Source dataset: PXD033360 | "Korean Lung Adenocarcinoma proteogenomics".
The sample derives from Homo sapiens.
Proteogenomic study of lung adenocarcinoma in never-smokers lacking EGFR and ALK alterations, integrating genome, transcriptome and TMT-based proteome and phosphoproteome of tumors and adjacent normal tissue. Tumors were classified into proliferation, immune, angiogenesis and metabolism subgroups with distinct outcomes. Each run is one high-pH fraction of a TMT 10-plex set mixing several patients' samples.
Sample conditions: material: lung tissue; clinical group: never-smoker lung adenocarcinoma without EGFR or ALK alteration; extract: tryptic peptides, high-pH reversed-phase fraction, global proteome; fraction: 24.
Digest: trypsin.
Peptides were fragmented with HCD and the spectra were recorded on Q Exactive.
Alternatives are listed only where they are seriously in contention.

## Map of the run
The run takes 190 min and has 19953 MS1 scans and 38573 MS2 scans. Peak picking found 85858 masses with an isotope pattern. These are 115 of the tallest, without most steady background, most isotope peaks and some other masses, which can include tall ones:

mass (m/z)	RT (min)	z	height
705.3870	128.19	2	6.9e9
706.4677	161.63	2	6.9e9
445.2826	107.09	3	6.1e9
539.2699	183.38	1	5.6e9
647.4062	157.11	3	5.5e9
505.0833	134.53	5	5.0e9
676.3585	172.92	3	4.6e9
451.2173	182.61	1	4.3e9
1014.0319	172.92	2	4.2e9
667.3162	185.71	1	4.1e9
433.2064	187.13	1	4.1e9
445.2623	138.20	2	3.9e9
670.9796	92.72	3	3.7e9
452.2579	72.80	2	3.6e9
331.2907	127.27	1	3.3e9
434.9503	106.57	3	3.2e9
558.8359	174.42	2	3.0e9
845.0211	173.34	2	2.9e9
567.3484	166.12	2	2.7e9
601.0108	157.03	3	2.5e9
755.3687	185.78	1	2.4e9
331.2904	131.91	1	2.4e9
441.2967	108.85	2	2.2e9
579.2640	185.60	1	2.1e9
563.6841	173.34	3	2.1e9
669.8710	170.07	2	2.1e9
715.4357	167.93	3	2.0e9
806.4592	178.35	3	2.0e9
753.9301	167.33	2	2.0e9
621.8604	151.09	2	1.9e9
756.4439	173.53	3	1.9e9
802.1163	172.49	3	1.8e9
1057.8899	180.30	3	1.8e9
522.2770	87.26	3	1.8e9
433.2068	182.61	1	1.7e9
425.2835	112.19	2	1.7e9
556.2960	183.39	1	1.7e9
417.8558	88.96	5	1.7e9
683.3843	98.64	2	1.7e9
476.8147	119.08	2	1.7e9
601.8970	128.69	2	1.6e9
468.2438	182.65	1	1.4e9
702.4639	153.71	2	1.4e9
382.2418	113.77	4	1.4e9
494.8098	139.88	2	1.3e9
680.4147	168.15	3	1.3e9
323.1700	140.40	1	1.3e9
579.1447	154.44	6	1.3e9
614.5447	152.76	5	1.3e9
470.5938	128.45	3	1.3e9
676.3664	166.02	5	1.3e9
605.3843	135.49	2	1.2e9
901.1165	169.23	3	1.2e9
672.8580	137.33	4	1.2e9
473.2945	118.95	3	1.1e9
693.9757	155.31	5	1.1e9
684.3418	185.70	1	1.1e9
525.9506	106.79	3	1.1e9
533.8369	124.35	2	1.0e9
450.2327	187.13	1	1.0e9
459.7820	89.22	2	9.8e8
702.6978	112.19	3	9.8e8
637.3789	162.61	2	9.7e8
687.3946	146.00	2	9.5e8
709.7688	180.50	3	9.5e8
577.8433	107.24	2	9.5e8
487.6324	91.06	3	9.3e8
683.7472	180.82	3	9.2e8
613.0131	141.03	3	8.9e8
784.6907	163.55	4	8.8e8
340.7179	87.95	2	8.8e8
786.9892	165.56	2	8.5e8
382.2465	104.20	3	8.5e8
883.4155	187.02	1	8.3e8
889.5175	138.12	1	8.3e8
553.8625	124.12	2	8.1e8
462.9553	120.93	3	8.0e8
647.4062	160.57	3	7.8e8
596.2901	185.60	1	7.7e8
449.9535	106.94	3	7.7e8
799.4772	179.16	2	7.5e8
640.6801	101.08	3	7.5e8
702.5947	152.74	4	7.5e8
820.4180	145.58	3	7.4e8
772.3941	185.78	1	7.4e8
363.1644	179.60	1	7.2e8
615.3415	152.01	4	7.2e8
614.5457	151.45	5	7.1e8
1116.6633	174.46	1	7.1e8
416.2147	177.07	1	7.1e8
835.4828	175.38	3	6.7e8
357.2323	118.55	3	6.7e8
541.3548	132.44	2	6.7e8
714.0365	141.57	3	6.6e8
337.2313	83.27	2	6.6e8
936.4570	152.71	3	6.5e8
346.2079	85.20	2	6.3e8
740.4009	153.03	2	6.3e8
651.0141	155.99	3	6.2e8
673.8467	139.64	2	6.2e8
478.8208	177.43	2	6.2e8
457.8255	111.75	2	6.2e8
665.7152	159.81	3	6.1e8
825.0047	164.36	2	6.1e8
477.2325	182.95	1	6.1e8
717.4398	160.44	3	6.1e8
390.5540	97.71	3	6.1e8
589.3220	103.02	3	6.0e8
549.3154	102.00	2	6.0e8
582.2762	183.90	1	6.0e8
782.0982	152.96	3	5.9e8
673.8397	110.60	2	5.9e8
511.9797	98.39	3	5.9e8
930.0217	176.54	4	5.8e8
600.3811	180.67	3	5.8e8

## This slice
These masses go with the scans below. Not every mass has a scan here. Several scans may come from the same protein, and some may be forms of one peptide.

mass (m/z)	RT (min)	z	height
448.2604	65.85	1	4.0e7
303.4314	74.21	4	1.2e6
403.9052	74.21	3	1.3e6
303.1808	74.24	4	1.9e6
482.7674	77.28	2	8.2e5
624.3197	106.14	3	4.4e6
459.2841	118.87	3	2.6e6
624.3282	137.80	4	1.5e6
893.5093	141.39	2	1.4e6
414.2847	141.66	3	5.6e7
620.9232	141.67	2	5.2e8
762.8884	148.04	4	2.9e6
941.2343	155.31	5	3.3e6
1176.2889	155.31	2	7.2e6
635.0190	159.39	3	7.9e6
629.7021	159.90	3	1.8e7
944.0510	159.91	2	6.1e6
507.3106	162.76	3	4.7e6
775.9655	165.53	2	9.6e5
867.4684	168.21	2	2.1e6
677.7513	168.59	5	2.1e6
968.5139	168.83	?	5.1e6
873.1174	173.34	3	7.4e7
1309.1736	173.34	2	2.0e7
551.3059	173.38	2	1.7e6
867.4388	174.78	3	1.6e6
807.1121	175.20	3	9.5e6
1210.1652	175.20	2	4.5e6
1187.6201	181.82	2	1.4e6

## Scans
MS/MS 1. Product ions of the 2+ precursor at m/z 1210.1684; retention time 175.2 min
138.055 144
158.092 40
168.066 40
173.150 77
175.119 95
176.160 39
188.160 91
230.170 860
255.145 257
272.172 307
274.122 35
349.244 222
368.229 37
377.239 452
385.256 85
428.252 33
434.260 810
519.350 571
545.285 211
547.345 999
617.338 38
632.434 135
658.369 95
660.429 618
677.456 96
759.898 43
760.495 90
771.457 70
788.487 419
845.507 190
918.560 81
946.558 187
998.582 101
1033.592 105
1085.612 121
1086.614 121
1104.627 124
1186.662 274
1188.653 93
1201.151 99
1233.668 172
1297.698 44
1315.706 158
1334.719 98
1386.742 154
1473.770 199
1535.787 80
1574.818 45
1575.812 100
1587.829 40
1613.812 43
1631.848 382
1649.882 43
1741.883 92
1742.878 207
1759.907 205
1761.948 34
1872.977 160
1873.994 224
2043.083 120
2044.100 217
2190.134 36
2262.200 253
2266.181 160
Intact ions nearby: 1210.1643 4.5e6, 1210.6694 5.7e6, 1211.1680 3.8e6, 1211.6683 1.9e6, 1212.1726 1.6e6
Likeliest peptide: [+229.1629]-FGLLQGTSAETSGGLLIC[+57.0215]LPR - very high
Peak annotations: 175.12 (y1 +R), 272.17 (y2 +P), 385.26 (y3 +L), 545.29 (y4 +C[+57.0215]), 658.37 (y5 +I), 771.46 (y6 +L), 998.58 (y9 +GGL), 1085.61 (y10 +S), 1186.66 (y11 +T), 1315.71 (y12 +E), 1386.74 (y13 +A), 1473.77 (y14 +S), 1574.82 (y15 +T), 1631.85 (y16 +G), 1759.91 (y17 +Q), 1872.98 (y18 +L), 2043.08 (y20 +GL), 377.24 (b1 +[+229.1629]-F), 434.26 (b2 +G), 547.35 (b3 +L), 660.43 (b4 +L), 788.49 (b5 +Q), 845.51 (b6 +G), 946.56 (b7 +T), 1033.59 (b8 +S), 1104.63 (b9 +A), 1233.67 (b10 +E), 1334.72 (b11 +T), 1535.79 (b14 +SGG), 1761.95 (b16 +LL), 158.09 (y1-NH3), 255.15 (y2-NH3), 368.23 (y3-NH3), 1297.70 (y12-H2O), 1741.88 (y17-H2O), 1742.88 (y17-NH3), 1086.61 (b9-H2O), 349.24 (a1), 519.35 (a3), 632.43 (a4), 760.50 (a5), 918.56 (a7), 1201.15 (precursor-H2O^2+), 274.12 (internal IC[+57.0215]), 230.17 (intact tag), 1873.99 (y18 iso1), 2044.10 (y20 iso1)

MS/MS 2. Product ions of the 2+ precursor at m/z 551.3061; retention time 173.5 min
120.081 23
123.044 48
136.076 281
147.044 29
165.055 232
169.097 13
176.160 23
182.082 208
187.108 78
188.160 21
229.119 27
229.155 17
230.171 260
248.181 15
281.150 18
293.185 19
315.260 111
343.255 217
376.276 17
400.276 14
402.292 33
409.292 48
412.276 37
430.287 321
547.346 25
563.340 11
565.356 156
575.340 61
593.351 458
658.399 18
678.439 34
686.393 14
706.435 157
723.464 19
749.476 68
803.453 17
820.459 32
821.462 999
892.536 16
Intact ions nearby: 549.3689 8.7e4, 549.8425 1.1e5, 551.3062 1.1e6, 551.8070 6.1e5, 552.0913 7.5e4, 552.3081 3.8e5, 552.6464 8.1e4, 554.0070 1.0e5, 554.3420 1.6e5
Likeliest peptide: [+229.1629]-LSYLDVY - very high
Peak annotations: 182.08 (y1 +Y), 281.15 (y2 +V), 343.26 (b1 +[+229.1629]-L), 430.29 (b2 +S), 593.35 (b3 +Y), 706.44 (b4 +L), 821.46 (b5 +D), 412.28 (b2-H2O), 575.34 (b3-H2O), 803.45 (b5-H2O), 315.26 (a1), 402.29 (a2), 565.36 (a3), 678.44 (a4), 229.12 (internal LD), 136.08 (immonium Y), 230.17 (intact tag)

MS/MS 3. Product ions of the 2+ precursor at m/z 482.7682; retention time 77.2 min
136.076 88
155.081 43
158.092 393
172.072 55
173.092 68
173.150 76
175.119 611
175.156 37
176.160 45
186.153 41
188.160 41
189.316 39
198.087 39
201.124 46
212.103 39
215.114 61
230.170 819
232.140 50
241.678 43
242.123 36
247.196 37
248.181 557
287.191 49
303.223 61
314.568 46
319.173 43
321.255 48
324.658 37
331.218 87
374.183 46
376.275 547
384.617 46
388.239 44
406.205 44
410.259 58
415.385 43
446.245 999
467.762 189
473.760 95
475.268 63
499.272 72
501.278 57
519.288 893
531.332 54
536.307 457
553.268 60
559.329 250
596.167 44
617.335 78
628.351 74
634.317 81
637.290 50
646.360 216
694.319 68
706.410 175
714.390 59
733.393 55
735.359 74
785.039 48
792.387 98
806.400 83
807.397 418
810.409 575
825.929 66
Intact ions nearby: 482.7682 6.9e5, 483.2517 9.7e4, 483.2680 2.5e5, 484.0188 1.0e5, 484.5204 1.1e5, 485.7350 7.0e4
Likeliest peptide: [+229.1629]-TDISSGR - very high
Peak annotations: 175.12 (y1 +R), 232.14 (y2 +G), 319.17 (y3 +S), 406.21 (y4 +S), 519.29 (y5 +I), 634.32 (y6 +D), 331.22 (b1 +[+229.1629]-T), 446.25 (b2 +D), 559.33 (b3 +I), 646.36 (b4 +S), 733.39 (b5 +S), 158.09 (y1-NH3), 215.11 (y2-NH3), 501.28 (y5-H2O), 628.35 (b4-H2O), 303.22 (a1), 531.33 (a3), 473.76 (precursor-H2O^2+), 201.12 (internal IS), 230.17 (intact tag)

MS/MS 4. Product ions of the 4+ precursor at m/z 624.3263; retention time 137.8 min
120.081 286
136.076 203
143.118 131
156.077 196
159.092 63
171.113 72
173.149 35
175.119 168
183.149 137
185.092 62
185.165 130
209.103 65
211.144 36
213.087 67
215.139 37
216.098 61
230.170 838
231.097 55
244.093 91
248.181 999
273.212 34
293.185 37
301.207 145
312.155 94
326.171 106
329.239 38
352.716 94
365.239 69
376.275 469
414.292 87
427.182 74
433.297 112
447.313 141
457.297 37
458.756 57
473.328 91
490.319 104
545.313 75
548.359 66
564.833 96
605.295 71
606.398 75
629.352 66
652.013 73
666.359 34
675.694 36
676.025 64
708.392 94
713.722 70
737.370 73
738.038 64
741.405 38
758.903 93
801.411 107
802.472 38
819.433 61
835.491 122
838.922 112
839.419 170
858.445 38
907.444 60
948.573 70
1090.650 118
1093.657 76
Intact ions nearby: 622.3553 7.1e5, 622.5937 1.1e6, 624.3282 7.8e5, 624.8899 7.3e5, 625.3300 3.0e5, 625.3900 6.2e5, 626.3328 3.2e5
Likeliest peptide: none found

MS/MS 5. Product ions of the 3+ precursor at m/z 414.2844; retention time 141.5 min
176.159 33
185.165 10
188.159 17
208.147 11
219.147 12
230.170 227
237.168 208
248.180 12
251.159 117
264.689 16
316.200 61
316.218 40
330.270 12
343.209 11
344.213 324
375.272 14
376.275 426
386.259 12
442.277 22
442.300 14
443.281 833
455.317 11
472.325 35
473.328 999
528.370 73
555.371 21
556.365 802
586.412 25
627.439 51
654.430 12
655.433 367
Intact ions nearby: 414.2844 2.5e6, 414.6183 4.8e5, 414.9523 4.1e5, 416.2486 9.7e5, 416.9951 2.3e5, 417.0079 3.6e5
Likeliest peptide: [+229.1629]-NVIVIPK[+229.1629] - very high
Peak annotations: 376.28 (y1 +K[+229.1629]), 473.33 (y2 +P), 237.17 (y2^2+), 586.41 (y3 +I), 344.21 (b1 +[+229.1629]-N), 443.28 (b2 +V), 556.37 (b3 +I), 655.43 (b4 +V), 455.32 (y2-H2O), 316.22 (a1), 528.37 (a3), 627.44 (a4), 230.17 (intact tag)

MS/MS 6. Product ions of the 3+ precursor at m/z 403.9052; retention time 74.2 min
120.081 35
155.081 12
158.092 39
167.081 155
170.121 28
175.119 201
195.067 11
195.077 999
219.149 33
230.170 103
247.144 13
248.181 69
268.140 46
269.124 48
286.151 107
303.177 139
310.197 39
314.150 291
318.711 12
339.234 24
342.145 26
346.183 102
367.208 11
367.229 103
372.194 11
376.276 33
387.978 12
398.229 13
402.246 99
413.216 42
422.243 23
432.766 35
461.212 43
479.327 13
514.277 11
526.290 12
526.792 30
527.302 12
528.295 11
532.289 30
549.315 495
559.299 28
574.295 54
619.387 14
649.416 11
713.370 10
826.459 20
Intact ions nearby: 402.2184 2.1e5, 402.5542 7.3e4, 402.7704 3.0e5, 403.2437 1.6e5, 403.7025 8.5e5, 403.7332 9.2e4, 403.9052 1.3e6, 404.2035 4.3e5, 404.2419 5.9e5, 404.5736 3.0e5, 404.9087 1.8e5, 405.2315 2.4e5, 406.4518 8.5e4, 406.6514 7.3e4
Likeliest peptide: [+229.1629]-HLRLDGNR - very high
Peak annotations: 175.12 (y1 +R), 346.18 (y3 +GN), 461.21 (y4 +D), 574.30 (y5 +L), 422.24 (y7^2+ +LR), 367.23 (b1 +[+229.1629]-H), 318.71 (b3^2+ +LR), 432.77 (b5^2+ +LD), 158.09 (y1-NH3), 713.37 (y6-NH3), 826.46 (y7-NH3), 619.39 (b3-NH3), 310.20 (b3-NH3^2+), 339.23 (a1), 398.23 (precursor-NH3^3+), 230.17 (intact tag)

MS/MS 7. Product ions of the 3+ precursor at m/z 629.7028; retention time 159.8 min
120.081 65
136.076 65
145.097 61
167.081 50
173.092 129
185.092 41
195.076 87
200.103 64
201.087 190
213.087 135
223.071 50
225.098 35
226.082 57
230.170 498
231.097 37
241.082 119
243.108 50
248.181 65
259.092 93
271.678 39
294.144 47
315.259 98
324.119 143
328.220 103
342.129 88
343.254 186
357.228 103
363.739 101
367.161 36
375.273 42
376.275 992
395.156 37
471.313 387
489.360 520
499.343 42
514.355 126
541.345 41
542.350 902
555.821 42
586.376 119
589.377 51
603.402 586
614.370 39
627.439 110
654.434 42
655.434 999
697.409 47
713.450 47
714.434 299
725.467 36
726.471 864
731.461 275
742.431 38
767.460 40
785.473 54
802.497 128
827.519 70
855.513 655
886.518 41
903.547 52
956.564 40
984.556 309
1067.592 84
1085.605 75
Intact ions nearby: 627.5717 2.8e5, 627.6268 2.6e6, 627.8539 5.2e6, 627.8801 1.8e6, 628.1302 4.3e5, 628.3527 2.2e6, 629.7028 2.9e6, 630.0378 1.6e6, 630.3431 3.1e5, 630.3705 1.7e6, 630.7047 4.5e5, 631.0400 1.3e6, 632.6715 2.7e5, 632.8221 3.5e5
Likeliest peptide: [+229.1629]-IQALAEETAQNLK[+229.1629] - very high
Peak annotations: 376.28 (y1 +K[+229.1629]), 489.36 (y2 +L), 603.40 (y3 +N), 731.46 (y4 +Q), 802.50 (y5 +A), 903.55 (y6 +T), 343.25 (b1 +[+229.1629]-I), 471.31 (b2 +Q), 542.35 (b3 +A), 655.43 (b4 +L), 726.47 (b5 +A), 855.51 (b6 +E), 984.56 (b7 +E), 1085.61 (b8 +T), 586.38 (y3-NH3), 713.45 (y4-H2O), 714.43 (y4-NH3), 785.47 (y5-NH3), 886.52 (y6-NH3), 1067.59 (b8-H2O), 315.26 (a1), 514.36 (a3), 627.44 (a4), 827.52 (a6), 956.56 (a7), 145.10 (internal TA-CO), 173.09 (internal TA), 200.10 (internal QA), 201.09 (internal AE), 213.09 (internal ET-H2O), 231.10 (internal ET), 241.08 (internal EE-H2O), 243.11 (internal QN), 259.09 (internal EE), 230.17 (intact tag)

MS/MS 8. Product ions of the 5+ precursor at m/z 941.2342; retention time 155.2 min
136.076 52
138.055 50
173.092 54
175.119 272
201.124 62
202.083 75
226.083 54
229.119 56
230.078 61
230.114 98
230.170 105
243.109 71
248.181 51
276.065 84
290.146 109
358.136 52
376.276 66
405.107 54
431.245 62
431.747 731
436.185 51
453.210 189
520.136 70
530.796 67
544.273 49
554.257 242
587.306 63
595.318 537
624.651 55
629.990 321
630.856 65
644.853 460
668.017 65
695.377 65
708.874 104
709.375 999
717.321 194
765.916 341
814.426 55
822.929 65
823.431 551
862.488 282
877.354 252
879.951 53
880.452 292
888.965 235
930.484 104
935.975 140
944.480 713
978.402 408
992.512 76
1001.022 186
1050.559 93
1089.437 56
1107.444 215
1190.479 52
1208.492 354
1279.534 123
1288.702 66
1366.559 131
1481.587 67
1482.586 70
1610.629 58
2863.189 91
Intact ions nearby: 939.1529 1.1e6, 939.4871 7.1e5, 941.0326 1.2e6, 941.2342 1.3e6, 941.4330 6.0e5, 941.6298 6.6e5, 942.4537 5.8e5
Likeliest peptide: [+229.1629]-K[+229.1629]C[+57.0215]DPTEVELDNQIVTATQSNIC[+57.0215]DEDSATETC[+57.0215]YTYDR via the M+2 peak - high
Peak annotations: 175.12 (y1 +R), 290.15 (y2 +D), 453.21 (y3 +Y), 554.26 (y4 +T), 717.32 (y5 +Y), 877.35 (y6 +C[+57.0215]), 978.40 (y7 +T), 1107.44 (y8 +E), 1208.49 (y9 +T), 1279.53 (y10 +A), 1366.56 (y11 +S), 1481.59 (y12 +D), 1610.63 (y13 +E), 862.49 (b3 +[+229.1629]-K[+229.1629]C[+57.0215]D), 431.75 (b3^2+), 530.80 (b5^2+ +PT), 595.32 (b6^2+ +E), 1288.70 (b7 +V), 644.85 (b7^2+), 709.38 (b8^2+ +E), 765.92 (b9^2+ +L), 823.43 (b10^2+ +D), 880.45 (b11^2+ +N), 944.48 (b12^2+ +Q), 1001.02 (b13^2+ +I), 1050.56 (b14^2+ +V), 436.19 (y3-NH3), 1089.44 (y8-H2O), 1190.48 (y9-H2O), 814.43 (b10-H2O^2+), 935.98 (b12-NH3^2+), 992.51 (b13-NH3^2+), 173.09 (internal TA), 201.12 (internal VT), 202.08 (internal SN), 229.12 (internal EV), 230.08 (internal DN), 230.11 (internal TQ), 243.11 (internal NQ), 276.07 (internal C[+57.0215]D), 358.14 (internal DNQ), 405.11 (internal C[+57.0215]DE), 520.14 (internal C[+57.0215]DED), 136.08 (immonium Y), 230.17 (intact tag), 1482.59 (y12 iso1)

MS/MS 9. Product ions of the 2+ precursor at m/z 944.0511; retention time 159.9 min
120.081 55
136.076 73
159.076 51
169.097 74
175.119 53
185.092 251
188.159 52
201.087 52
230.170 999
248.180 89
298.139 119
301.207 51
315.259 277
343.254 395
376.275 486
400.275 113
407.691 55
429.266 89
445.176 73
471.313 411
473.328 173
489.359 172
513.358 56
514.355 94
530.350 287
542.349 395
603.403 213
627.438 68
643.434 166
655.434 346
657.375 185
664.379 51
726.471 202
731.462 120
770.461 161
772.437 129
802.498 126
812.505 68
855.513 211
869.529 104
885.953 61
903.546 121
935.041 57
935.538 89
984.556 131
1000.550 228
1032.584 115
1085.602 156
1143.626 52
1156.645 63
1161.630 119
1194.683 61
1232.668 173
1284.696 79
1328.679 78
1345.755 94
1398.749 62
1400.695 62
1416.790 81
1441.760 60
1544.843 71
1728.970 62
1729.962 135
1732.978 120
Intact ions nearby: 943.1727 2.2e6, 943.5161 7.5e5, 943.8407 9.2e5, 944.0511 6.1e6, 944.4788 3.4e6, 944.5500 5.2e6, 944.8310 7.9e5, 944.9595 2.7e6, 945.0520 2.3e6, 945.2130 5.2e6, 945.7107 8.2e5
The same neutral mass as scan 7, at another charge and at about the same time. The peaks in common include scan 7's b7, b8, y1, y2, y3, y4, y5 and y6.
Likeliest peptide: [+229.1629]-IQALAEETAQNLK[+229.1629] - very high
Peak annotations: 376.28 (y1 +K[+229.1629]), 489.36 (y2 +L), 603.40 (y3 +N), 731.46 (y4 +Q), 802.50 (y5 +A), 903.55 (y6 +T), 1032.58 (y7 +E), 1161.63 (y8 +E), 1232.67 (y9 +A), 1345.76 (y10 +L), 1416.79 (y11 +A), 1544.84 (y12 +Q), 343.25 (b1 +[+229.1629]-I), 471.31 (b2 +Q), 542.35 (b3 +A), 655.43 (b4 +L), 726.47 (b5 +A), 855.51 (b6 +E), 984.56 (b7 +E), 1085.60 (b8 +T), 1156.65 (b9 +A), 1284.70 (b10 +Q), 1398.75 (b11 +N), 1143.63 (y8-H2O), 664.38 (y10-H2O^2+), 315.26 (a1), 514.36 (a3), 627.44 (a4), 935.04 (precursor-H2O^2+), 935.54 (precursor-NH3^2+), 201.09 (internal AE), 230.17 (intact tag)

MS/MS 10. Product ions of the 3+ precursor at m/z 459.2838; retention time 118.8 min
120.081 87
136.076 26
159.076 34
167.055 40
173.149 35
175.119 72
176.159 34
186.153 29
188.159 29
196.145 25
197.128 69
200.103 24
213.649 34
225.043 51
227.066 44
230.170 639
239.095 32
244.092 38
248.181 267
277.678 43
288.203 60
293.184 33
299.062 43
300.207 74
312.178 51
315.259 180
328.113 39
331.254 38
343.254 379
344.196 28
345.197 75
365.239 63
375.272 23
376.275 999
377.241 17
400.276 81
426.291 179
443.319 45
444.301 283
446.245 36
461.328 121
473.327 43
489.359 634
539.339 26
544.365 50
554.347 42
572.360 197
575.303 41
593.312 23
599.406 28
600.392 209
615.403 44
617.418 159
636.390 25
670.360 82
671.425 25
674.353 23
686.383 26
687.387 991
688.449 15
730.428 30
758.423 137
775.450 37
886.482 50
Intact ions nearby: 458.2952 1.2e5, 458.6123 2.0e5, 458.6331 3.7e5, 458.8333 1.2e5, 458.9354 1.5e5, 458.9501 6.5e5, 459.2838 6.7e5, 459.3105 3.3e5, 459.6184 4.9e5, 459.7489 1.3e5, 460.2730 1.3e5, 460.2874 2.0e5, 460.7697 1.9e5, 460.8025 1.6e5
Likeliest peptide: [+229.1629]-ITQDAQLK[+229.1629] via the M+1 peak - very high
Peak annotations: 376.28 (y1 +K[+229.1629]), 489.36 (y2 +L), 617.42 (y3 +Q), 688.45 (y4 +A), 343.25 (b1 +[+229.1629]-I), 444.30 (b2 +T), 572.36 (b3 +Q), 687.39 (b4 +D), 758.42 (b5 +A), 886.48 (b6 +Q), 599.41 (y3-H2O), 600.39 (y3-NH3), 671.43 (y4-NH3), 426.29 (b2-H2O), 554.35 (b3-H2O), 670.36 (b4-NH3), 315.26 (a1), 544.37 (a3), 730.43 (a5), 200.10 (internal AQ), 244.09 (internal QD), 230.17 (intact tag)

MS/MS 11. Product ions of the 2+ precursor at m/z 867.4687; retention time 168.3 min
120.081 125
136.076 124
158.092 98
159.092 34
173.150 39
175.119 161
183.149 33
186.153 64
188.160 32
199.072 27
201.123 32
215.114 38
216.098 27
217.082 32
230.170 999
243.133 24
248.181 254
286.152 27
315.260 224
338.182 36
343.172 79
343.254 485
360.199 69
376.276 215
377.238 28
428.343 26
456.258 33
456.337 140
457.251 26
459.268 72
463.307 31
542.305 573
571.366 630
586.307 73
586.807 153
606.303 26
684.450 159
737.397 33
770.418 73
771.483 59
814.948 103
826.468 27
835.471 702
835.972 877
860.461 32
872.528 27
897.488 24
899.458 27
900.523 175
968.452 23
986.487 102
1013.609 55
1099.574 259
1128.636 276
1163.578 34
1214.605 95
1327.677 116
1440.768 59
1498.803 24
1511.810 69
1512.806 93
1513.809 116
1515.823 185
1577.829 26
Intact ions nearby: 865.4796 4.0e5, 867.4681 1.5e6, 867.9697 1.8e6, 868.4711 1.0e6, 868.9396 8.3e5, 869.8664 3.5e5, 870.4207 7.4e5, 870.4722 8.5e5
Likeliest peptide: [+229.1629]-LLDISELDM[+15.9949]VGAGR - very high
Peak annotations: 175.12 (y1 +R), 360.20 (y4 +GAG), 459.27 (y5 +V), 606.30 (y6 +M[+15.9949]), 1163.58 (y11), 343.25 (b1 +[+229.1629]-L), 456.34 (b2 +L), 571.37 (b3 +D), 684.45 (b4 +I), 771.48 (b5 +S), 900.52 (b6 +E), 1013.61 (b7 +L), 1128.64 (b8 +D), 158.09 (y1-NH3), 215.11 (y2-NH3), 286.15 (y3-NH3), 343.17 (y4-NH3), 542.31 (y6-CH4SO), 770.42 (y8-CH4SO), 899.46 (y9-CH4SO), 986.49 (y10-CH4SO), 1099.57 (y11-CH4SO), 1214.61 (y12-CH4SO), 315.26 (a1), 428.34 (a2), 872.53 (a6), 835.47 (precursor-CH4SO^2+), 230.17 (intact tag), 835.97 (precursor-CH4SO^2+ iso1)

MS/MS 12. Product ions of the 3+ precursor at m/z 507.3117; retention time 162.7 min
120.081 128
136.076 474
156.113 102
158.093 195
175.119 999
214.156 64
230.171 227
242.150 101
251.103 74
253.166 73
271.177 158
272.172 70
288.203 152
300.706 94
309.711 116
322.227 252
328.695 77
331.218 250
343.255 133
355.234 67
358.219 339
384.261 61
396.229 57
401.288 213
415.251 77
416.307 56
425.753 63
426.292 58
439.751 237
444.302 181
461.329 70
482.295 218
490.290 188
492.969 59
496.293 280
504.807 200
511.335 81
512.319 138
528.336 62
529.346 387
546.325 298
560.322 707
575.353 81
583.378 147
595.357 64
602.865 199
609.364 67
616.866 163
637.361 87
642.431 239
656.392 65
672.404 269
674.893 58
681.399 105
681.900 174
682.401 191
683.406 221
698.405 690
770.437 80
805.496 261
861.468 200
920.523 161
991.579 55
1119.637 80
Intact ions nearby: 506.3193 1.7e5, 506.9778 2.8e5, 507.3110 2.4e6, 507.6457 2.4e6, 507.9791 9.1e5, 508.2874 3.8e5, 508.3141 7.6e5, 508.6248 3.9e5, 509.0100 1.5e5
Likeliest peptide: [+229.1629]-TLRDYLQLLR - very high
Peak annotations: 175.12 (y1 +R), 288.20 (y2 +L), 401.29 (y3 +L), 529.35 (y4 +Q), 642.43 (y5 +L), 805.50 (y6 +Y), 920.52 (y7 +D), 595.36 (y9^2+ +LR), 331.22 (b1 +[+229.1629]-T), 444.30 (b2 +L), 300.71 (b3^2+ +R), 358.22 (b4^2+ +D), 439.75 (b5^2+ +Y), 991.58 (b6 +L), 496.29 (b6^2+), 1119.64 (b7 +Q), 560.32 (b7^2+), 616.87 (b8^2+ +L), 158.09 (y1-NH3), 271.18 (y2-NH3), 384.26 (y3-NH3), 511.34 (y4-H2O), 512.32 (y4-NH3), 426.29 (b2-H2O), 583.38 (b3-NH3), 698.41 (b4-NH3), 861.47 (b5-NH3), 416.31 (a2), 214.16 (internal LQ-CO), 242.15 (internal LQ), 355.23 (internal LQL), 136.08 (immonium Y), 230.17 (intact tag)

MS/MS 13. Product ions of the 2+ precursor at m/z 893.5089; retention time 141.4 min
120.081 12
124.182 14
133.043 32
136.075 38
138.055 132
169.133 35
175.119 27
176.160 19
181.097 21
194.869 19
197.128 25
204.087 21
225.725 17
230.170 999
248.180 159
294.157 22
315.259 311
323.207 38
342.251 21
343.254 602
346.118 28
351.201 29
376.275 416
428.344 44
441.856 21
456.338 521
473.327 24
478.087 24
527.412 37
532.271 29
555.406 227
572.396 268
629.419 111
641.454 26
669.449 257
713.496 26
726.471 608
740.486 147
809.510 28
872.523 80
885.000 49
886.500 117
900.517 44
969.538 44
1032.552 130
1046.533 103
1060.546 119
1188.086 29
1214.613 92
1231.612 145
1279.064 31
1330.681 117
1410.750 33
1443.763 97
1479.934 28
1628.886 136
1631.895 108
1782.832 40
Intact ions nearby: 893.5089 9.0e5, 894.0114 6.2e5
Likeliest peptide: [+229.1629]-ILVNAC[+57.0215]C[+57.0215]PGPVK[+229.1629] - very high
Peak annotations: 376.28 (y1 +K[+229.1629]), 572.40 (y3 +PV), 629.42 (y4 +G), 726.47 (y5 +P), 886.50 (y6 +C[+57.0215]), 1046.53 (y7 +C[+57.0215]), 1231.61 (y9 +NA), 1330.68 (y10 +V), 1443.76 (y11 +L), 343.25 (b1 +[+229.1629]-I), 456.34 (b2 +L), 555.41 (b3 +V), 669.45 (b4 +N), 740.49 (b5 +A), 900.52 (b6 +C[+57.0215]), 1060.55 (b7 +C[+57.0215]), 1214.61 (b9 +PG), 1410.75 (b11 +PV), 315.26 (a1), 428.34 (a2), 527.41 (a3), 641.45 (a4), 872.52 (a6), 1032.55 (a7), 885.00 (precursor-NH3^2+), 169.13 (internal PV-CO), 197.13 (internal PV), 346.12 (internal NAC[+57.0215]), 351.20 (internal PGPV), 133.04 (immonium C(cam)), 230.17 (intact tag)

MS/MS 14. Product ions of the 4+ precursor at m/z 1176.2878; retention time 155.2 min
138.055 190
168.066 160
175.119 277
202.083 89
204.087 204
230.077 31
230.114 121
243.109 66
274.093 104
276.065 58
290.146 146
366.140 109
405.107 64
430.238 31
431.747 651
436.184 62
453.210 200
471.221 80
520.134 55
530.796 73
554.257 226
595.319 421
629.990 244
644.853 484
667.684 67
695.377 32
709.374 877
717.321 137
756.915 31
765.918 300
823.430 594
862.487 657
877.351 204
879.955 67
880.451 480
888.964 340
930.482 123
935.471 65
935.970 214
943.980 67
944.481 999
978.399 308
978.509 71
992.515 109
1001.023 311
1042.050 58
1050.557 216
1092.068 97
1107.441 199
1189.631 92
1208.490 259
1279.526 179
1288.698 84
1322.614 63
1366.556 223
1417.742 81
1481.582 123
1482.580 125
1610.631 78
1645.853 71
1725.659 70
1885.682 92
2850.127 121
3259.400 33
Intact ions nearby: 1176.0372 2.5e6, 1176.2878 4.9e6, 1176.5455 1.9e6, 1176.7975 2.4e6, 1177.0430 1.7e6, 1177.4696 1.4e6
Likeliest peptide: [+229.1629]-K[+229.1629]C[+57.0215]DPTEVELDNQIVTATQSNIC[+57.0215]DEDSATETC[+57.0215]YTYDR via the M+2 peak - moderate; or [+229.1629]-K[+229.1629]C[+57.0215]DPTEVELDNQIVTATQSN[+0.9840]IC[+57.0215]DEDSATETC[+57.0215]YTYDR via the M+1 peak - very low; or [+229.1629]-K[+229.1629]C[+57.0215]DPTEVELDNQIVTATQ[+0.9840]SNIC[+57.0215]DEDSATETC[+57.0215]YTYDR via the M+1 peak - very low
Peak annotations (top candidate): 175.12 (y1 +R), 290.15 (y2 +D), 453.21 (y3 +Y), 554.26 (y4 +T), 717.32 (y5 +Y), 877.35 (y6 +C[+57.0215]), 978.40 (y7 +T), 1107.44 (y8 +E), 1208.49 (y9 +T), 1279.53 (y10 +A), 1366.56 (y11 +S), 1481.58 (y12 +D), 1610.63 (y13 +E), 1725.66 (y14 +D), 1885.68 (y15 +C[+57.0215]), 862.49 (b3 +[+229.1629]-K[+229.1629]C[+57.0215]D), 431.75 (b3^2+), 530.80 (b5^2+ +PT), 1189.63 (b6 +E), 595.32 (b6^2+), 1288.70 (b7 +V), 644.85 (b7^2+), 1417.74 (b8 +E), 709.37 (b8^2+), 765.92 (b9^2+ +L), 1645.85 (b10 +D), 823.43 (b10^2+), 880.45 (b11^2+ +N), 944.48 (b12^2+ +Q), 1001.02 (b13^2+ +I), 1050.56 (b14^2+ +V), 436.18 (y3-NH3), 756.92 (b9-H2O^2+), 935.47 (b12-H2O^2+), 935.97 (b12-NH3^2+), 992.52 (b13-NH3^2+), 1042.05 (b14-NH3^2+), 1092.07 (b15-H2O^2+), 202.08 (internal SN), 230.08 (internal DN), 230.11 (internal TQ), 243.11 (internal NQ), 276.07 (internal C[+57.0215]D), 405.11 (internal C[+57.0215]DE), 471.22 (internal LDNQ), 520.13 (internal C[+57.0215]DED), 1482.58 (y12 iso1)

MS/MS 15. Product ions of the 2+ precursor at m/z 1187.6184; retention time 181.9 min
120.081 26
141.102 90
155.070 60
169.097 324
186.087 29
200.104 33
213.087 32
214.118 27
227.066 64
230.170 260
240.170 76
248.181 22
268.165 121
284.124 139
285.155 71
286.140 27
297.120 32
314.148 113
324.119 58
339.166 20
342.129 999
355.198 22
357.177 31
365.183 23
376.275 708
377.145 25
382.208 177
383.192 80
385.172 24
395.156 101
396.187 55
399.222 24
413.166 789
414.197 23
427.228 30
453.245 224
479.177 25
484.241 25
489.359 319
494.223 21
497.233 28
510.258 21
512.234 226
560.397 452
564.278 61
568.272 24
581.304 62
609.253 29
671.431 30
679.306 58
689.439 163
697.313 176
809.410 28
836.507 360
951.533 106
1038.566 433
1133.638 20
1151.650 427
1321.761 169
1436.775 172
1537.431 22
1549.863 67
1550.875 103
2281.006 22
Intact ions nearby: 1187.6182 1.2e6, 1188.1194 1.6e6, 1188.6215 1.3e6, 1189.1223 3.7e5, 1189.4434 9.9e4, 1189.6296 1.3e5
Likeliest peptide: [+42.0106]-SDPAVNAQLDGIISDFEALK[+229.1629] - very high
Peak annotations: 376.28 (y1 +K[+229.1629]), 489.36 (y2 +L), 560.40 (y3 +A), 689.44 (y4 +E), 836.51 (y5 +F), 951.53 (y6 +D), 1038.57 (y7 +S), 1151.65 (y8 +I), 1321.76 (y10 +GI), 1436.78 (y11 +D), 1549.86 (y12 +L), 342.13 (b3 +[+42.0106]-SDP), 413.17 (b4 +A), 512.23 (b5 +V), 697.31 (b7 +NA), 671.43 (y4-H2O), 1133.64 (y8-H2O), 227.07 (b2-H2O), 324.12 (b3-H2O), 395.16 (b4-H2O), 494.22 (b5-H2O), 609.25 (b6-NH3), 679.31 (b7-H2O), 385.17 (a4), 484.24 (a5), 141.10 (internal PA-CO), 169.10 (internal PA), 186.09 (internal NA), 200.10 (internal AQ), 213.09 (internal DP), 214.12 (internal VN), 268.17 (internal PAV), 284.12 (internal DPA), 285.16 (internal AVN), 286.14 (internal LDG), 314.15 (internal NAQ), 357.18 (internal QLD), 382.21 (internal PAVN), 383.19 (internal DPAV), 399.22 (internal LDGI), 414.20 (internal QLDG), 427.23 (internal NAQL), 453.25 (internal PAVNA), 479.18 (internal SDFE), 581.30 (internal PAVNAQ), 120.08 (immonium F), 230.17 (intact tag), 1550.88 (y12 iso1)

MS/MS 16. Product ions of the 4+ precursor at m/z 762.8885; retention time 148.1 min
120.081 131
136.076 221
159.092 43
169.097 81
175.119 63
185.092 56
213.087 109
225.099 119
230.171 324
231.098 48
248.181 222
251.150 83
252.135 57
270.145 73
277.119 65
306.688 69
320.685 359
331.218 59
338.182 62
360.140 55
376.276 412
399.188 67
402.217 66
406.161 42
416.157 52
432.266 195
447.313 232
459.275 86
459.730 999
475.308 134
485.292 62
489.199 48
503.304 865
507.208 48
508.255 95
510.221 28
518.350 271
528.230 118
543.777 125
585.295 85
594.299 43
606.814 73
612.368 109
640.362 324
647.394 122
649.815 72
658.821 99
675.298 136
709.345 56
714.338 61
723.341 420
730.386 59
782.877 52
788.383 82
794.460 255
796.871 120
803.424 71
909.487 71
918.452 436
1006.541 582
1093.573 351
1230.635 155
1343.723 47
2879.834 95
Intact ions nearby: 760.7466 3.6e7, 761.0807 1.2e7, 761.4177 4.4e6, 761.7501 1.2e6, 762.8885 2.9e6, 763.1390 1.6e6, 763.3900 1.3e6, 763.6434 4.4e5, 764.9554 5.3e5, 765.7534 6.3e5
Likeliest peptide: [+229.1629]-TTAHYDPATEEFIIHSPDFEAAK[+229.1629] - very high
Peak annotations: 376.28 (y1 +K[+229.1629]), 447.31 (y2 +A), 518.35 (y3 +A), 647.39 (y4 +E), 794.46 (y5 +F), 909.49 (y6 +D), 1006.54 (y7 +P), 1093.57 (y8 +S), 1230.64 (y9 +H), 1343.72 (y10 +I), 331.22 (b1 +[+229.1629]-T), 432.27 (b2 +T), 503.30 (b3 +A), 640.36 (b4 +H), 320.69 (b4^2+), 803.42 (b5 +Y), 402.22 (b5^2+), 918.45 (b6 +D), 459.73 (b6^2+), 508.26 (b7^2+ +P), 543.78 (b8^2+ +A), 594.30 (b9^2+ +T), 658.82 (b10^2+ +E), 723.34 (b11^2+ +E), 796.87 (b12^2+ +F), 606.81 (y9-H2O^2+), 485.29 (b3-H2O), 585.30 (b9-H2O^2+), 649.82 (b10-H2O^2+), 714.34 (b11-H2O^2+), 475.31 (a3), 612.37 (a4), 169.10 (internal PA), 185.09 (internal SP), 213.09 (internal DP), 225.10 (internal HS), 231.10 (internal TE), 251.15 (internal IH), 252.14 (internal PAT-H2O), 270.15 (internal PAT), 277.12 (internal EF), 338.18 (internal IHS), 360.14 (internal TEE), 399.19 (internal PATE), 406.16 (internal EEF), 416.16 (internal HYD), 489.20 (internal PDFE), 507.21 (internal TEEF), 528.23 (internal PATEE), 675.30 (internal PATEEF), 120.08 (immonium F), 136.08 (immonium Y), 230.17 (intact tag)

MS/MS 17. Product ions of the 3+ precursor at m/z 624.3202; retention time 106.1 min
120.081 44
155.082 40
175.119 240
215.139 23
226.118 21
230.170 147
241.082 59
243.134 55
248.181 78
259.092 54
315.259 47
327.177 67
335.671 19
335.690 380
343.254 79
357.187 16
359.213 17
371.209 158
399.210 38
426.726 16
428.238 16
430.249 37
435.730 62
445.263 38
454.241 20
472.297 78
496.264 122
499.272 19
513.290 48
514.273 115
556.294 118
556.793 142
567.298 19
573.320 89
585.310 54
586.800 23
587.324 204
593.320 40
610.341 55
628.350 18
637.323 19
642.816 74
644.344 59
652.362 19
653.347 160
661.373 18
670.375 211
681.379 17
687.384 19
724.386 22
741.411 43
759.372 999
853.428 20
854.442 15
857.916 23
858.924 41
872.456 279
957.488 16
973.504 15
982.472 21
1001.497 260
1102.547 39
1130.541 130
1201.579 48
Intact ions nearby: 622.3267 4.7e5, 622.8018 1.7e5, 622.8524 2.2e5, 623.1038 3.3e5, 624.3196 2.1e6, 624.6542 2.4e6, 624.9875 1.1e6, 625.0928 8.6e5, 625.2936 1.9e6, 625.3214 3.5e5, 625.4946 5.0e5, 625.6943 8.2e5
Likeliest peptide: [+229.1629]-LEDGDIEEAPGAGGRR - very high
Peak annotations: 175.12 (y1 +R), 445.26 (y4 +GGR), 573.32 (y6 +GA), 670.38 (y7 +P), 335.69 (y7^2+), 741.41 (y8 +A), 371.21 (y8^2+), 435.73 (y9^2+ +E), 556.79 (y11^2+ +IE), 642.82 (y13^2+ +GD), 343.25 (b1 +[+229.1629]-L), 472.30 (b2 +E), 587.32 (b3 +D), 644.34 (b4 +G), 759.37 (b5 +D), 872.46 (b6 +I), 1001.50 (b7 +E), 1130.54 (b8 +E), 1201.58 (b9 +A), 428.24 (y4-NH3), 499.27 (y5-NH3), 556.29 (y6-NH3), 653.35 (y7-NH3), 327.18 (y7-NH3^2+), 724.39 (y8-NH3), 853.43 (y9-NH3), 426.73 (y9-H2O^2+), 982.47 (y10-NH3), 854.44 (b6-H2O), 315.26 (a1), 973.50 (a7), 1102.55 (a8), 155.08 (internal PG), 215.14 (internal IE-CO), 226.12 (internal APG), 241.08 (internal EE-H2O), 243.13 (internal IE), 259.09 (internal EE), 496.26 (internal PGAGGR), 230.17 (intact tag)

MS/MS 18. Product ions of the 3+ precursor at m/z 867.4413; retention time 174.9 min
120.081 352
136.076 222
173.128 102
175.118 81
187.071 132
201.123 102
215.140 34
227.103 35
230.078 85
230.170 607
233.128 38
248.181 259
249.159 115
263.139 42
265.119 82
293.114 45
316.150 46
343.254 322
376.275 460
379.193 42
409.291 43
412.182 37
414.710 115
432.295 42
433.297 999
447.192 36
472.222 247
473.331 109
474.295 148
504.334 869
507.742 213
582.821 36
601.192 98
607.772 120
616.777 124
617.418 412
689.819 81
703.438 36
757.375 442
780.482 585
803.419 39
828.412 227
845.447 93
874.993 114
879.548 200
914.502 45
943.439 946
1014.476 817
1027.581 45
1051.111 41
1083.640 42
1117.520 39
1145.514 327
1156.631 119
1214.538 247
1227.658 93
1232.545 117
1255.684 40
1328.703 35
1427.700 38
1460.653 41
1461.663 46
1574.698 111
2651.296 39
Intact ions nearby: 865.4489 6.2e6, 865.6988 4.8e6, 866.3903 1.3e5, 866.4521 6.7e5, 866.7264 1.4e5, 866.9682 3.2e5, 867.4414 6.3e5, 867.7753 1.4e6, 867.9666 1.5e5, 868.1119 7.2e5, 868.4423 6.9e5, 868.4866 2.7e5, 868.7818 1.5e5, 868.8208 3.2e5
Likeliest peptide: [+229.1629]-IMN[-17.0265]GEADAMSLDGGFVYIAGK[+229.1629] - moderate
Peak annotations: 376.28 (y1 +K[+229.1629]), 433.30 (y2 +G), 504.33 (y3 +A), 617.42 (y4 +I), 780.48 (y5 +Y), 879.55 (y6 +V), 1083.64 (y8 +GF), 1255.68 (y10 +DG), 343.25 (b1 +[+229.1629]-I), 474.30 (b2 +M), 757.38 (b5 +N[-17.0265]GE), 828.41 (b6 +A), 943.44 (b7 +D), 1014.48 (b8 +A), 1145.51 (b9 +M), 1232.55 (b10 +S), 1460.65 (b12 +LD), 1574.70 (b14 +GG), 1214.54 (b10-H2O), 1117.52 (a9), 173.13 (internal SL-CO), 187.07 (internal GE), 201.12 (internal SL), 230.08 (internal DGG), 263.14 (internal VY), 316.15 (internal SLD), 447.19 (internal MSLD), 120.08 (immonium F), 136.08 (immonium Y), 230.17 (intact tag), 1461.66 (b12 iso1)

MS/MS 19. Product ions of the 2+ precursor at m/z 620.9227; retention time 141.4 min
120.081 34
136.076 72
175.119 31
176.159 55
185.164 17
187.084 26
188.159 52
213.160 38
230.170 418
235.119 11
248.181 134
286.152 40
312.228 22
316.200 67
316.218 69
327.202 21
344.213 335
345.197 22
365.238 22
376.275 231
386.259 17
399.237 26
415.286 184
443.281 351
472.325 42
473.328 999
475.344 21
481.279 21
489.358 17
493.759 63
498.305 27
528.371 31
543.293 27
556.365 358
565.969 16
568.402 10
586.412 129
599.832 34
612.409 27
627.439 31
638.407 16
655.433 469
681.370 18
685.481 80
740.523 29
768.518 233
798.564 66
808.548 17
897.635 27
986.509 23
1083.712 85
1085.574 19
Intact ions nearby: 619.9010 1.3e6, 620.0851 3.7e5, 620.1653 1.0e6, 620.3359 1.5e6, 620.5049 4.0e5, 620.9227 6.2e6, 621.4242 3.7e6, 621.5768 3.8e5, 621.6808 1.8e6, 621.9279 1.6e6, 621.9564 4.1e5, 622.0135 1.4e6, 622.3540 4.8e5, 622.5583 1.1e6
The same neutral mass as scan 5, in a different charge state and at about the same time. Shared peaks include scan 5's b1, b2, b3, b4, y1, y2 and y3.
Likeliest peptide: [+229.1629]-NVIVIPK[+229.1629] - very high
Peak annotations: 376.28 (y1 +K[+229.1629]), 473.33 (y2 +P), 586.41 (y3 +I), 685.48 (y4 +V), 798.56 (y5 +I), 897.64 (y6 +V), 344.21 (b1 +[+229.1629]-N), 443.28 (b2 +V), 556.37 (b3 +I), 655.43 (b4 +V), 768.52 (b5 +I), 568.40 (y3-H2O), 638.41 (b4-NH3), 316.22 (a1), 415.29 (a2), 528.37 (a3), 627.44 (a4), 740.52 (a5), 612.41 (precursor-NH3^2+), 185.16 (internal VI-CO), 213.16 (internal VI), 312.23 (internal VIV), 230.17 (intact tag)

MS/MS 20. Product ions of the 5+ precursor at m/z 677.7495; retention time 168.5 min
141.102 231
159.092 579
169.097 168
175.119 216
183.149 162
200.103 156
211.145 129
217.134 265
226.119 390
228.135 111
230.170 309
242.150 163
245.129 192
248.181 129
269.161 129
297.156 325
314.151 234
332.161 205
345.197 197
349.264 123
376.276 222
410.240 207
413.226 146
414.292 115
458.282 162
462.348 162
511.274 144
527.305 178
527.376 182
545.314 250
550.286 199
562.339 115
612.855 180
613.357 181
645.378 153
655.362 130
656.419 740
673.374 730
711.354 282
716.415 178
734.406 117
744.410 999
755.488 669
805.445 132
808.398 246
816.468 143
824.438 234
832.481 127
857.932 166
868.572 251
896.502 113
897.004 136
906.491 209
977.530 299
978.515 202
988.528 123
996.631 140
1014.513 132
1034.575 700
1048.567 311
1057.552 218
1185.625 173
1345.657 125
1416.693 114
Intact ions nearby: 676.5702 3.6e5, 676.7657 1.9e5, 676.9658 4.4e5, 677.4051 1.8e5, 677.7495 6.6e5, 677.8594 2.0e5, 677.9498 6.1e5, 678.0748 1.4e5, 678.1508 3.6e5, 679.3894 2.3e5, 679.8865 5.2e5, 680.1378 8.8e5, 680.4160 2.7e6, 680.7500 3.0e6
Likeliest peptide: [+229.1629]-DLSQAPFSWPAGALVAQAC[+57.0215]HAATAALHTHR - very high
Peak annotations: 175.12 (y1 +R), 413.23 (y3 +TH), 550.29 (y4 +H), 734.41 (y6 +AL), 805.45 (y7 +A), 906.49 (y8 +T), 977.53 (y9 +A), 1048.57 (y10 +A), 1185.63 (y11 +H), 1345.66 (y12 +C[+57.0215]), 1416.69 (y13 +A), 808.40 (y15^2+ +AQ), 857.93 (y16^2+ +V), 345.20 (b1 +[+229.1629]-D), 458.28 (b2 +L), 545.31 (b3 +S), 673.37 (b4 +Q), 744.41 (b5 +A), 988.53 (b7 +PF), 527.31 (b3-H2O), 655.36 (b4-H2O), 824.44 (b6-NH3), 1057.55 (b8-H2O), 645.38 (a4), 716.42 (a5), 141.10 (internal AP-CO), 169.10 (internal AP), 200.10 (internal QA), 217.13 (internal PF-CO), 226.12 (internal PAG), 242.15 (internal GAL), 245.13 (internal PF), 297.16 (internal QAP), 314.15 (internal PFS-H2O), 332.16 (internal PFS), 410.24 (internal PAGAL), 159.09 (immonium W), 230.17 (intact tag)

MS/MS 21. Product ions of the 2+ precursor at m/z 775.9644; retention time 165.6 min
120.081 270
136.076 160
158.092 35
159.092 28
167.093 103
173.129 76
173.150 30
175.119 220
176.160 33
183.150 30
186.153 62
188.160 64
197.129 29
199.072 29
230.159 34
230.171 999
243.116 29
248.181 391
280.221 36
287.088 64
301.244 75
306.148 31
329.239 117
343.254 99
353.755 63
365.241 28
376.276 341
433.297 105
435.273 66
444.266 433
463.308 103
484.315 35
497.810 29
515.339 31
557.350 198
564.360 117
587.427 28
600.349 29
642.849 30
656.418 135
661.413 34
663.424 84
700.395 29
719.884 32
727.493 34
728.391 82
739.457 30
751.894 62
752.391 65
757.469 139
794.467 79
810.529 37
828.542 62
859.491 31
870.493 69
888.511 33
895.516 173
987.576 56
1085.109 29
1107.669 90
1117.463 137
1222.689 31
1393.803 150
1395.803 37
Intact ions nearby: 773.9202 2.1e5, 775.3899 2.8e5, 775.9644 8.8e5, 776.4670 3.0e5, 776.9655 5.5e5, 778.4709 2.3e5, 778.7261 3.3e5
Likeliest peptide: [+229.1629]-VDLVTMVTSK[+229.1629] - very high
Peak annotations: 376.28 (y1 +K[+229.1629]), 463.31 (y2 +S), 564.36 (y3 +T), 663.42 (y4 +V), 794.47 (y5 +M), 895.52 (y6 +T), 1107.67 (y8 +LV), 1222.69 (y9 +D), 329.24 (b1 +[+229.1629]-V), 444.27 (b2 +D), 557.35 (b3 +L), 656.42 (b4 +V), 757.47 (b5 +T), 888.51 (b6 +M), 987.58 (b7 +V), 739.46 (b5-H2O), 870.49 (b6-H2O), 301.24 (a1), 230.17 (intact tag)

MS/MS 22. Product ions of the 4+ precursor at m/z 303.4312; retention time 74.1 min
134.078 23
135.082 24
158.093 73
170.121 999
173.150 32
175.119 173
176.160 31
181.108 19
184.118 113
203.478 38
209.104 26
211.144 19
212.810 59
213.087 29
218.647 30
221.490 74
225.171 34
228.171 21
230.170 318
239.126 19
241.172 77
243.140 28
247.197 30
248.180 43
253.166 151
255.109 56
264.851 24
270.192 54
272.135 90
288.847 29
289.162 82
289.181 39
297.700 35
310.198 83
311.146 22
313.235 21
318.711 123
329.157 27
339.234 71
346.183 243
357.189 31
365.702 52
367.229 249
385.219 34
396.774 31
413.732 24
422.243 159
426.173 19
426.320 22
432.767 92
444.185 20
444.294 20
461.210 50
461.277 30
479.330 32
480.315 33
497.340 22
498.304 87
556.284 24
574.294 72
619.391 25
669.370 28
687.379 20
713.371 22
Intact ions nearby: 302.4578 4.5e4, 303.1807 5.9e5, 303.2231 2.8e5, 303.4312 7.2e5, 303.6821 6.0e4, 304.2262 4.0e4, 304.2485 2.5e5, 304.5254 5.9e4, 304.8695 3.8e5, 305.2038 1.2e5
Likeliest peptide: [+229.1629]-HLRLDGNR via the M+1 peak - very high
Peak annotations: 175.12 (y1 +R), 289.16 (y2 +N), 346.18 (y3 +G), 461.21 (y4 +D), 574.29 (y5 +L), 365.70 (y6^2+ +R), 422.24 (y7^2+ +L), 367.23 (b1 +[+229.1629]-H), 184.12 (b1^2+), 480.32 (b2 +L), 318.71 (b3^2+ +R), 212.81 (b3^3+), 432.77 (b5^2+ +LD), 288.85 (b5^3+), 461.28 (b6^2+ +G), 158.09 (y1-NH3), 272.14 (y2-NH3), 329.16 (y3-NH3), 444.19 (y4-NH3), 556.28 (y5-H2O), 713.37 (y6-NH3), 357.19 (y6-NH3^2+), 413.73 (y7-NH3^2+), 619.39 (b3-NH3), 310.20 (b3-NH3^2+), 339.23 (a1), 270.19 (internal LR), 385.22 (internal RLD), 498.30 (internal LRLD), 230.17 (intact tag), 289.18 (b5^3+ iso1)

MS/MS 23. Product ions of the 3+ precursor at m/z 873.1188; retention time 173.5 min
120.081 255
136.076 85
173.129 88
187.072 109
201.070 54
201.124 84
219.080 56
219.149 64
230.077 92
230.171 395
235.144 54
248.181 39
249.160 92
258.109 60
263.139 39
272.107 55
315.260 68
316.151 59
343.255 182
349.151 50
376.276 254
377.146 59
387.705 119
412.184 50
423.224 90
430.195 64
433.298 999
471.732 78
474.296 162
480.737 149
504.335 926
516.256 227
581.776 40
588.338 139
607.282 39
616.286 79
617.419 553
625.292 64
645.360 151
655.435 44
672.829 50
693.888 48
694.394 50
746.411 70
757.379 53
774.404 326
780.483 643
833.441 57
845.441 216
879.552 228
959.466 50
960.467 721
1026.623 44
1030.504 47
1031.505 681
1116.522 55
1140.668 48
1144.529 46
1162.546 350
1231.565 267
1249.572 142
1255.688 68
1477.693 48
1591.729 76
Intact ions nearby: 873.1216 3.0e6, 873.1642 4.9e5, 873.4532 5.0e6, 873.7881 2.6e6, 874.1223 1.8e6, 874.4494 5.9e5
Likeliest peptide: [+229.1629]-IMNGEADAMSLDGGFVYIAGK[+229.1629] - very high
Peak annotations: 376.28 (y1 +K[+229.1629]), 433.30 (y2 +G), 504.34 (y3 +A), 617.42 (y4 +I), 780.48 (y5 +Y), 879.55 (y6 +V), 1026.62 (y7 +F), 1140.67 (y9 +GG), 1255.69 (y10 +D), 343.26 (b1 +[+229.1629]-I), 474.30 (b2 +M), 588.34 (b3 +N), 645.36 (b4 +G), 774.40 (b5 +E), 845.44 (b6 +A), 960.47 (b7 +D), 1031.51 (b8 +A), 1162.55 (b9 +M), 1249.57 (b10 +S), 1477.69 (b12 +LD), 1591.73 (b14 +GG), 757.38 (b5-NH3), 1144.53 (b9-H2O), 1231.57 (b10-H2O), 315.26 (a1), 746.41 (a5), 173.13 (internal SL-CO), 187.07 (internal GE), 201.07 (internal MS-H2O), 201.12 (internal SL), 219.08 (internal MS), 230.08 (internal DGG), 235.14 (internal VY-CO), 258.11 (internal GEA), 263.14 (internal VY), 316.15 (internal SLD), 377.15 (internal DGGF), 120.08 (immonium F), 136.08 (immonium Y), 230.17 (intact tag)

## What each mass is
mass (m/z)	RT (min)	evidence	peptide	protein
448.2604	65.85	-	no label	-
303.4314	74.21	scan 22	[+229.1629]-HLRLDGNR via the M+1 peak	LUM
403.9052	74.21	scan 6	[+229.1629]-HLRLDGNR	LUM
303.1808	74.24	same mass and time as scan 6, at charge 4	[+229.1629]-HLRLDGNR	LUM
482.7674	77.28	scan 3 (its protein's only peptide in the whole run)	[+229.1629]-TDISSGR	MLH1 (rests on one peptide)
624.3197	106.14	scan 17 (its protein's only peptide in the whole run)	[+229.1629]-LEDGDIEEAPGAGGRR	FHOD1 (rests on one peptide)
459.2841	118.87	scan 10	[+229.1629]-ITQDAQLK[+229.1629] via the M+1 peak	SERPINA6
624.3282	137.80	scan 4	no label	-
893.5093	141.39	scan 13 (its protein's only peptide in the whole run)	[+229.1629]-ILVNAC[+57.0215]C[+57.0215]PGPVK[+229.1629]	CBR3 (rests on one peptide)
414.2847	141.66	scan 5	[+229.1629]-NVIVIPK[+229.1629]	AKR1B10
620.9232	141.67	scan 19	[+229.1629]-NVIVIPK[+229.1629]	AKR1B10
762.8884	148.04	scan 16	[+229.1629]-TTAHYDPATEEFIIHSPDFEAAK[+229.1629]	ACOX3
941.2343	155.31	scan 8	[+229.1629]-K[+229.1629]C[+57.0215]DPTEVELDNQIVTATQSNIC[+57.0215]DEDSATETC[+57.0215]YTYDR via the M+2 peak	JCHAIN
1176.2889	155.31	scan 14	[+229.1629]-K[+229.1629]C[+57.0215]DPTEVELDNQIVTATQSNIC[+57.0215]DEDSATETC[+57.0215]YTYDR via the M+2 peak (uncertain)	JCHAIN
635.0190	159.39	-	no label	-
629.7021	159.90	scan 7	[+229.1629]-IQALAEETAQNLK[+229.1629]	EXOC8
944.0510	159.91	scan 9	[+229.1629]-IQALAEETAQNLK[+229.1629]	EXOC8
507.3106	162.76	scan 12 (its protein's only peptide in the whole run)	[+229.1629]-TLRDYLQLLR	SLC35A4 (rests on one peptide)
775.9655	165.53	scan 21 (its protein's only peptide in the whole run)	[+229.1629]-VDLVTMVTSK[+229.1629]	NADSYN1 (rests on one peptide)
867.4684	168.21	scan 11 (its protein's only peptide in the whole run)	[+229.1629]-LLDISELDM[+15.9949]VGAGR	NELFA (rests on one peptide)
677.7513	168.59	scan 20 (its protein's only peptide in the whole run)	[+229.1629]-DLSQAPFSWPAGALVAQAC[+57.0215]HAATAALHTHR	PTRHD1 (rests on one peptide)
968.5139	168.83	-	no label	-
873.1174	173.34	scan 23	[+229.1629]-IMNGEADAMSLDGGFVYIAGK[+229.1629]	TF
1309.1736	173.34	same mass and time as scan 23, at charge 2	[+229.1629]-IMNGEADAMSLDGGFVYIAGK[+229.1629]	TF
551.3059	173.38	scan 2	[+229.1629]-LSYLDVY	AKR1B10 (or a close relative)
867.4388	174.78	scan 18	[+229.1629]-IMN[-17.0265]GEADAMSLDGGFVYIAGK[+229.1629] (uncertain)	TF, if the peptide is right
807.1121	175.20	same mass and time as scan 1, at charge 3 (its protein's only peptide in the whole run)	[+229.1629]-FGLLQGTSAETSGGLLIC[+57.0215]LPR	SEPHS2 (rests on one peptide)
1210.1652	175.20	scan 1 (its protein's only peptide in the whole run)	[+229.1629]-FGLLQGTSAETSGGLLIC[+57.0215]LPR	SEPHS2 (rests on one peptide)
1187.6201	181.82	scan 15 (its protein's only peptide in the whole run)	[+42.0106]-SDPAVNAQLDGIISDFEALK[+229.1629]	SEPTIN9 (rests on one peptide)

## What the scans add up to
- Scans 2, 5 and 19: 2 peptides of Aldo-keto reductase family 1 member B10 (AKR1B10, O60218). These scans cover residues 102-108 and 257-263 of its 316 residues. 1 of the peptides could also come from a close relative.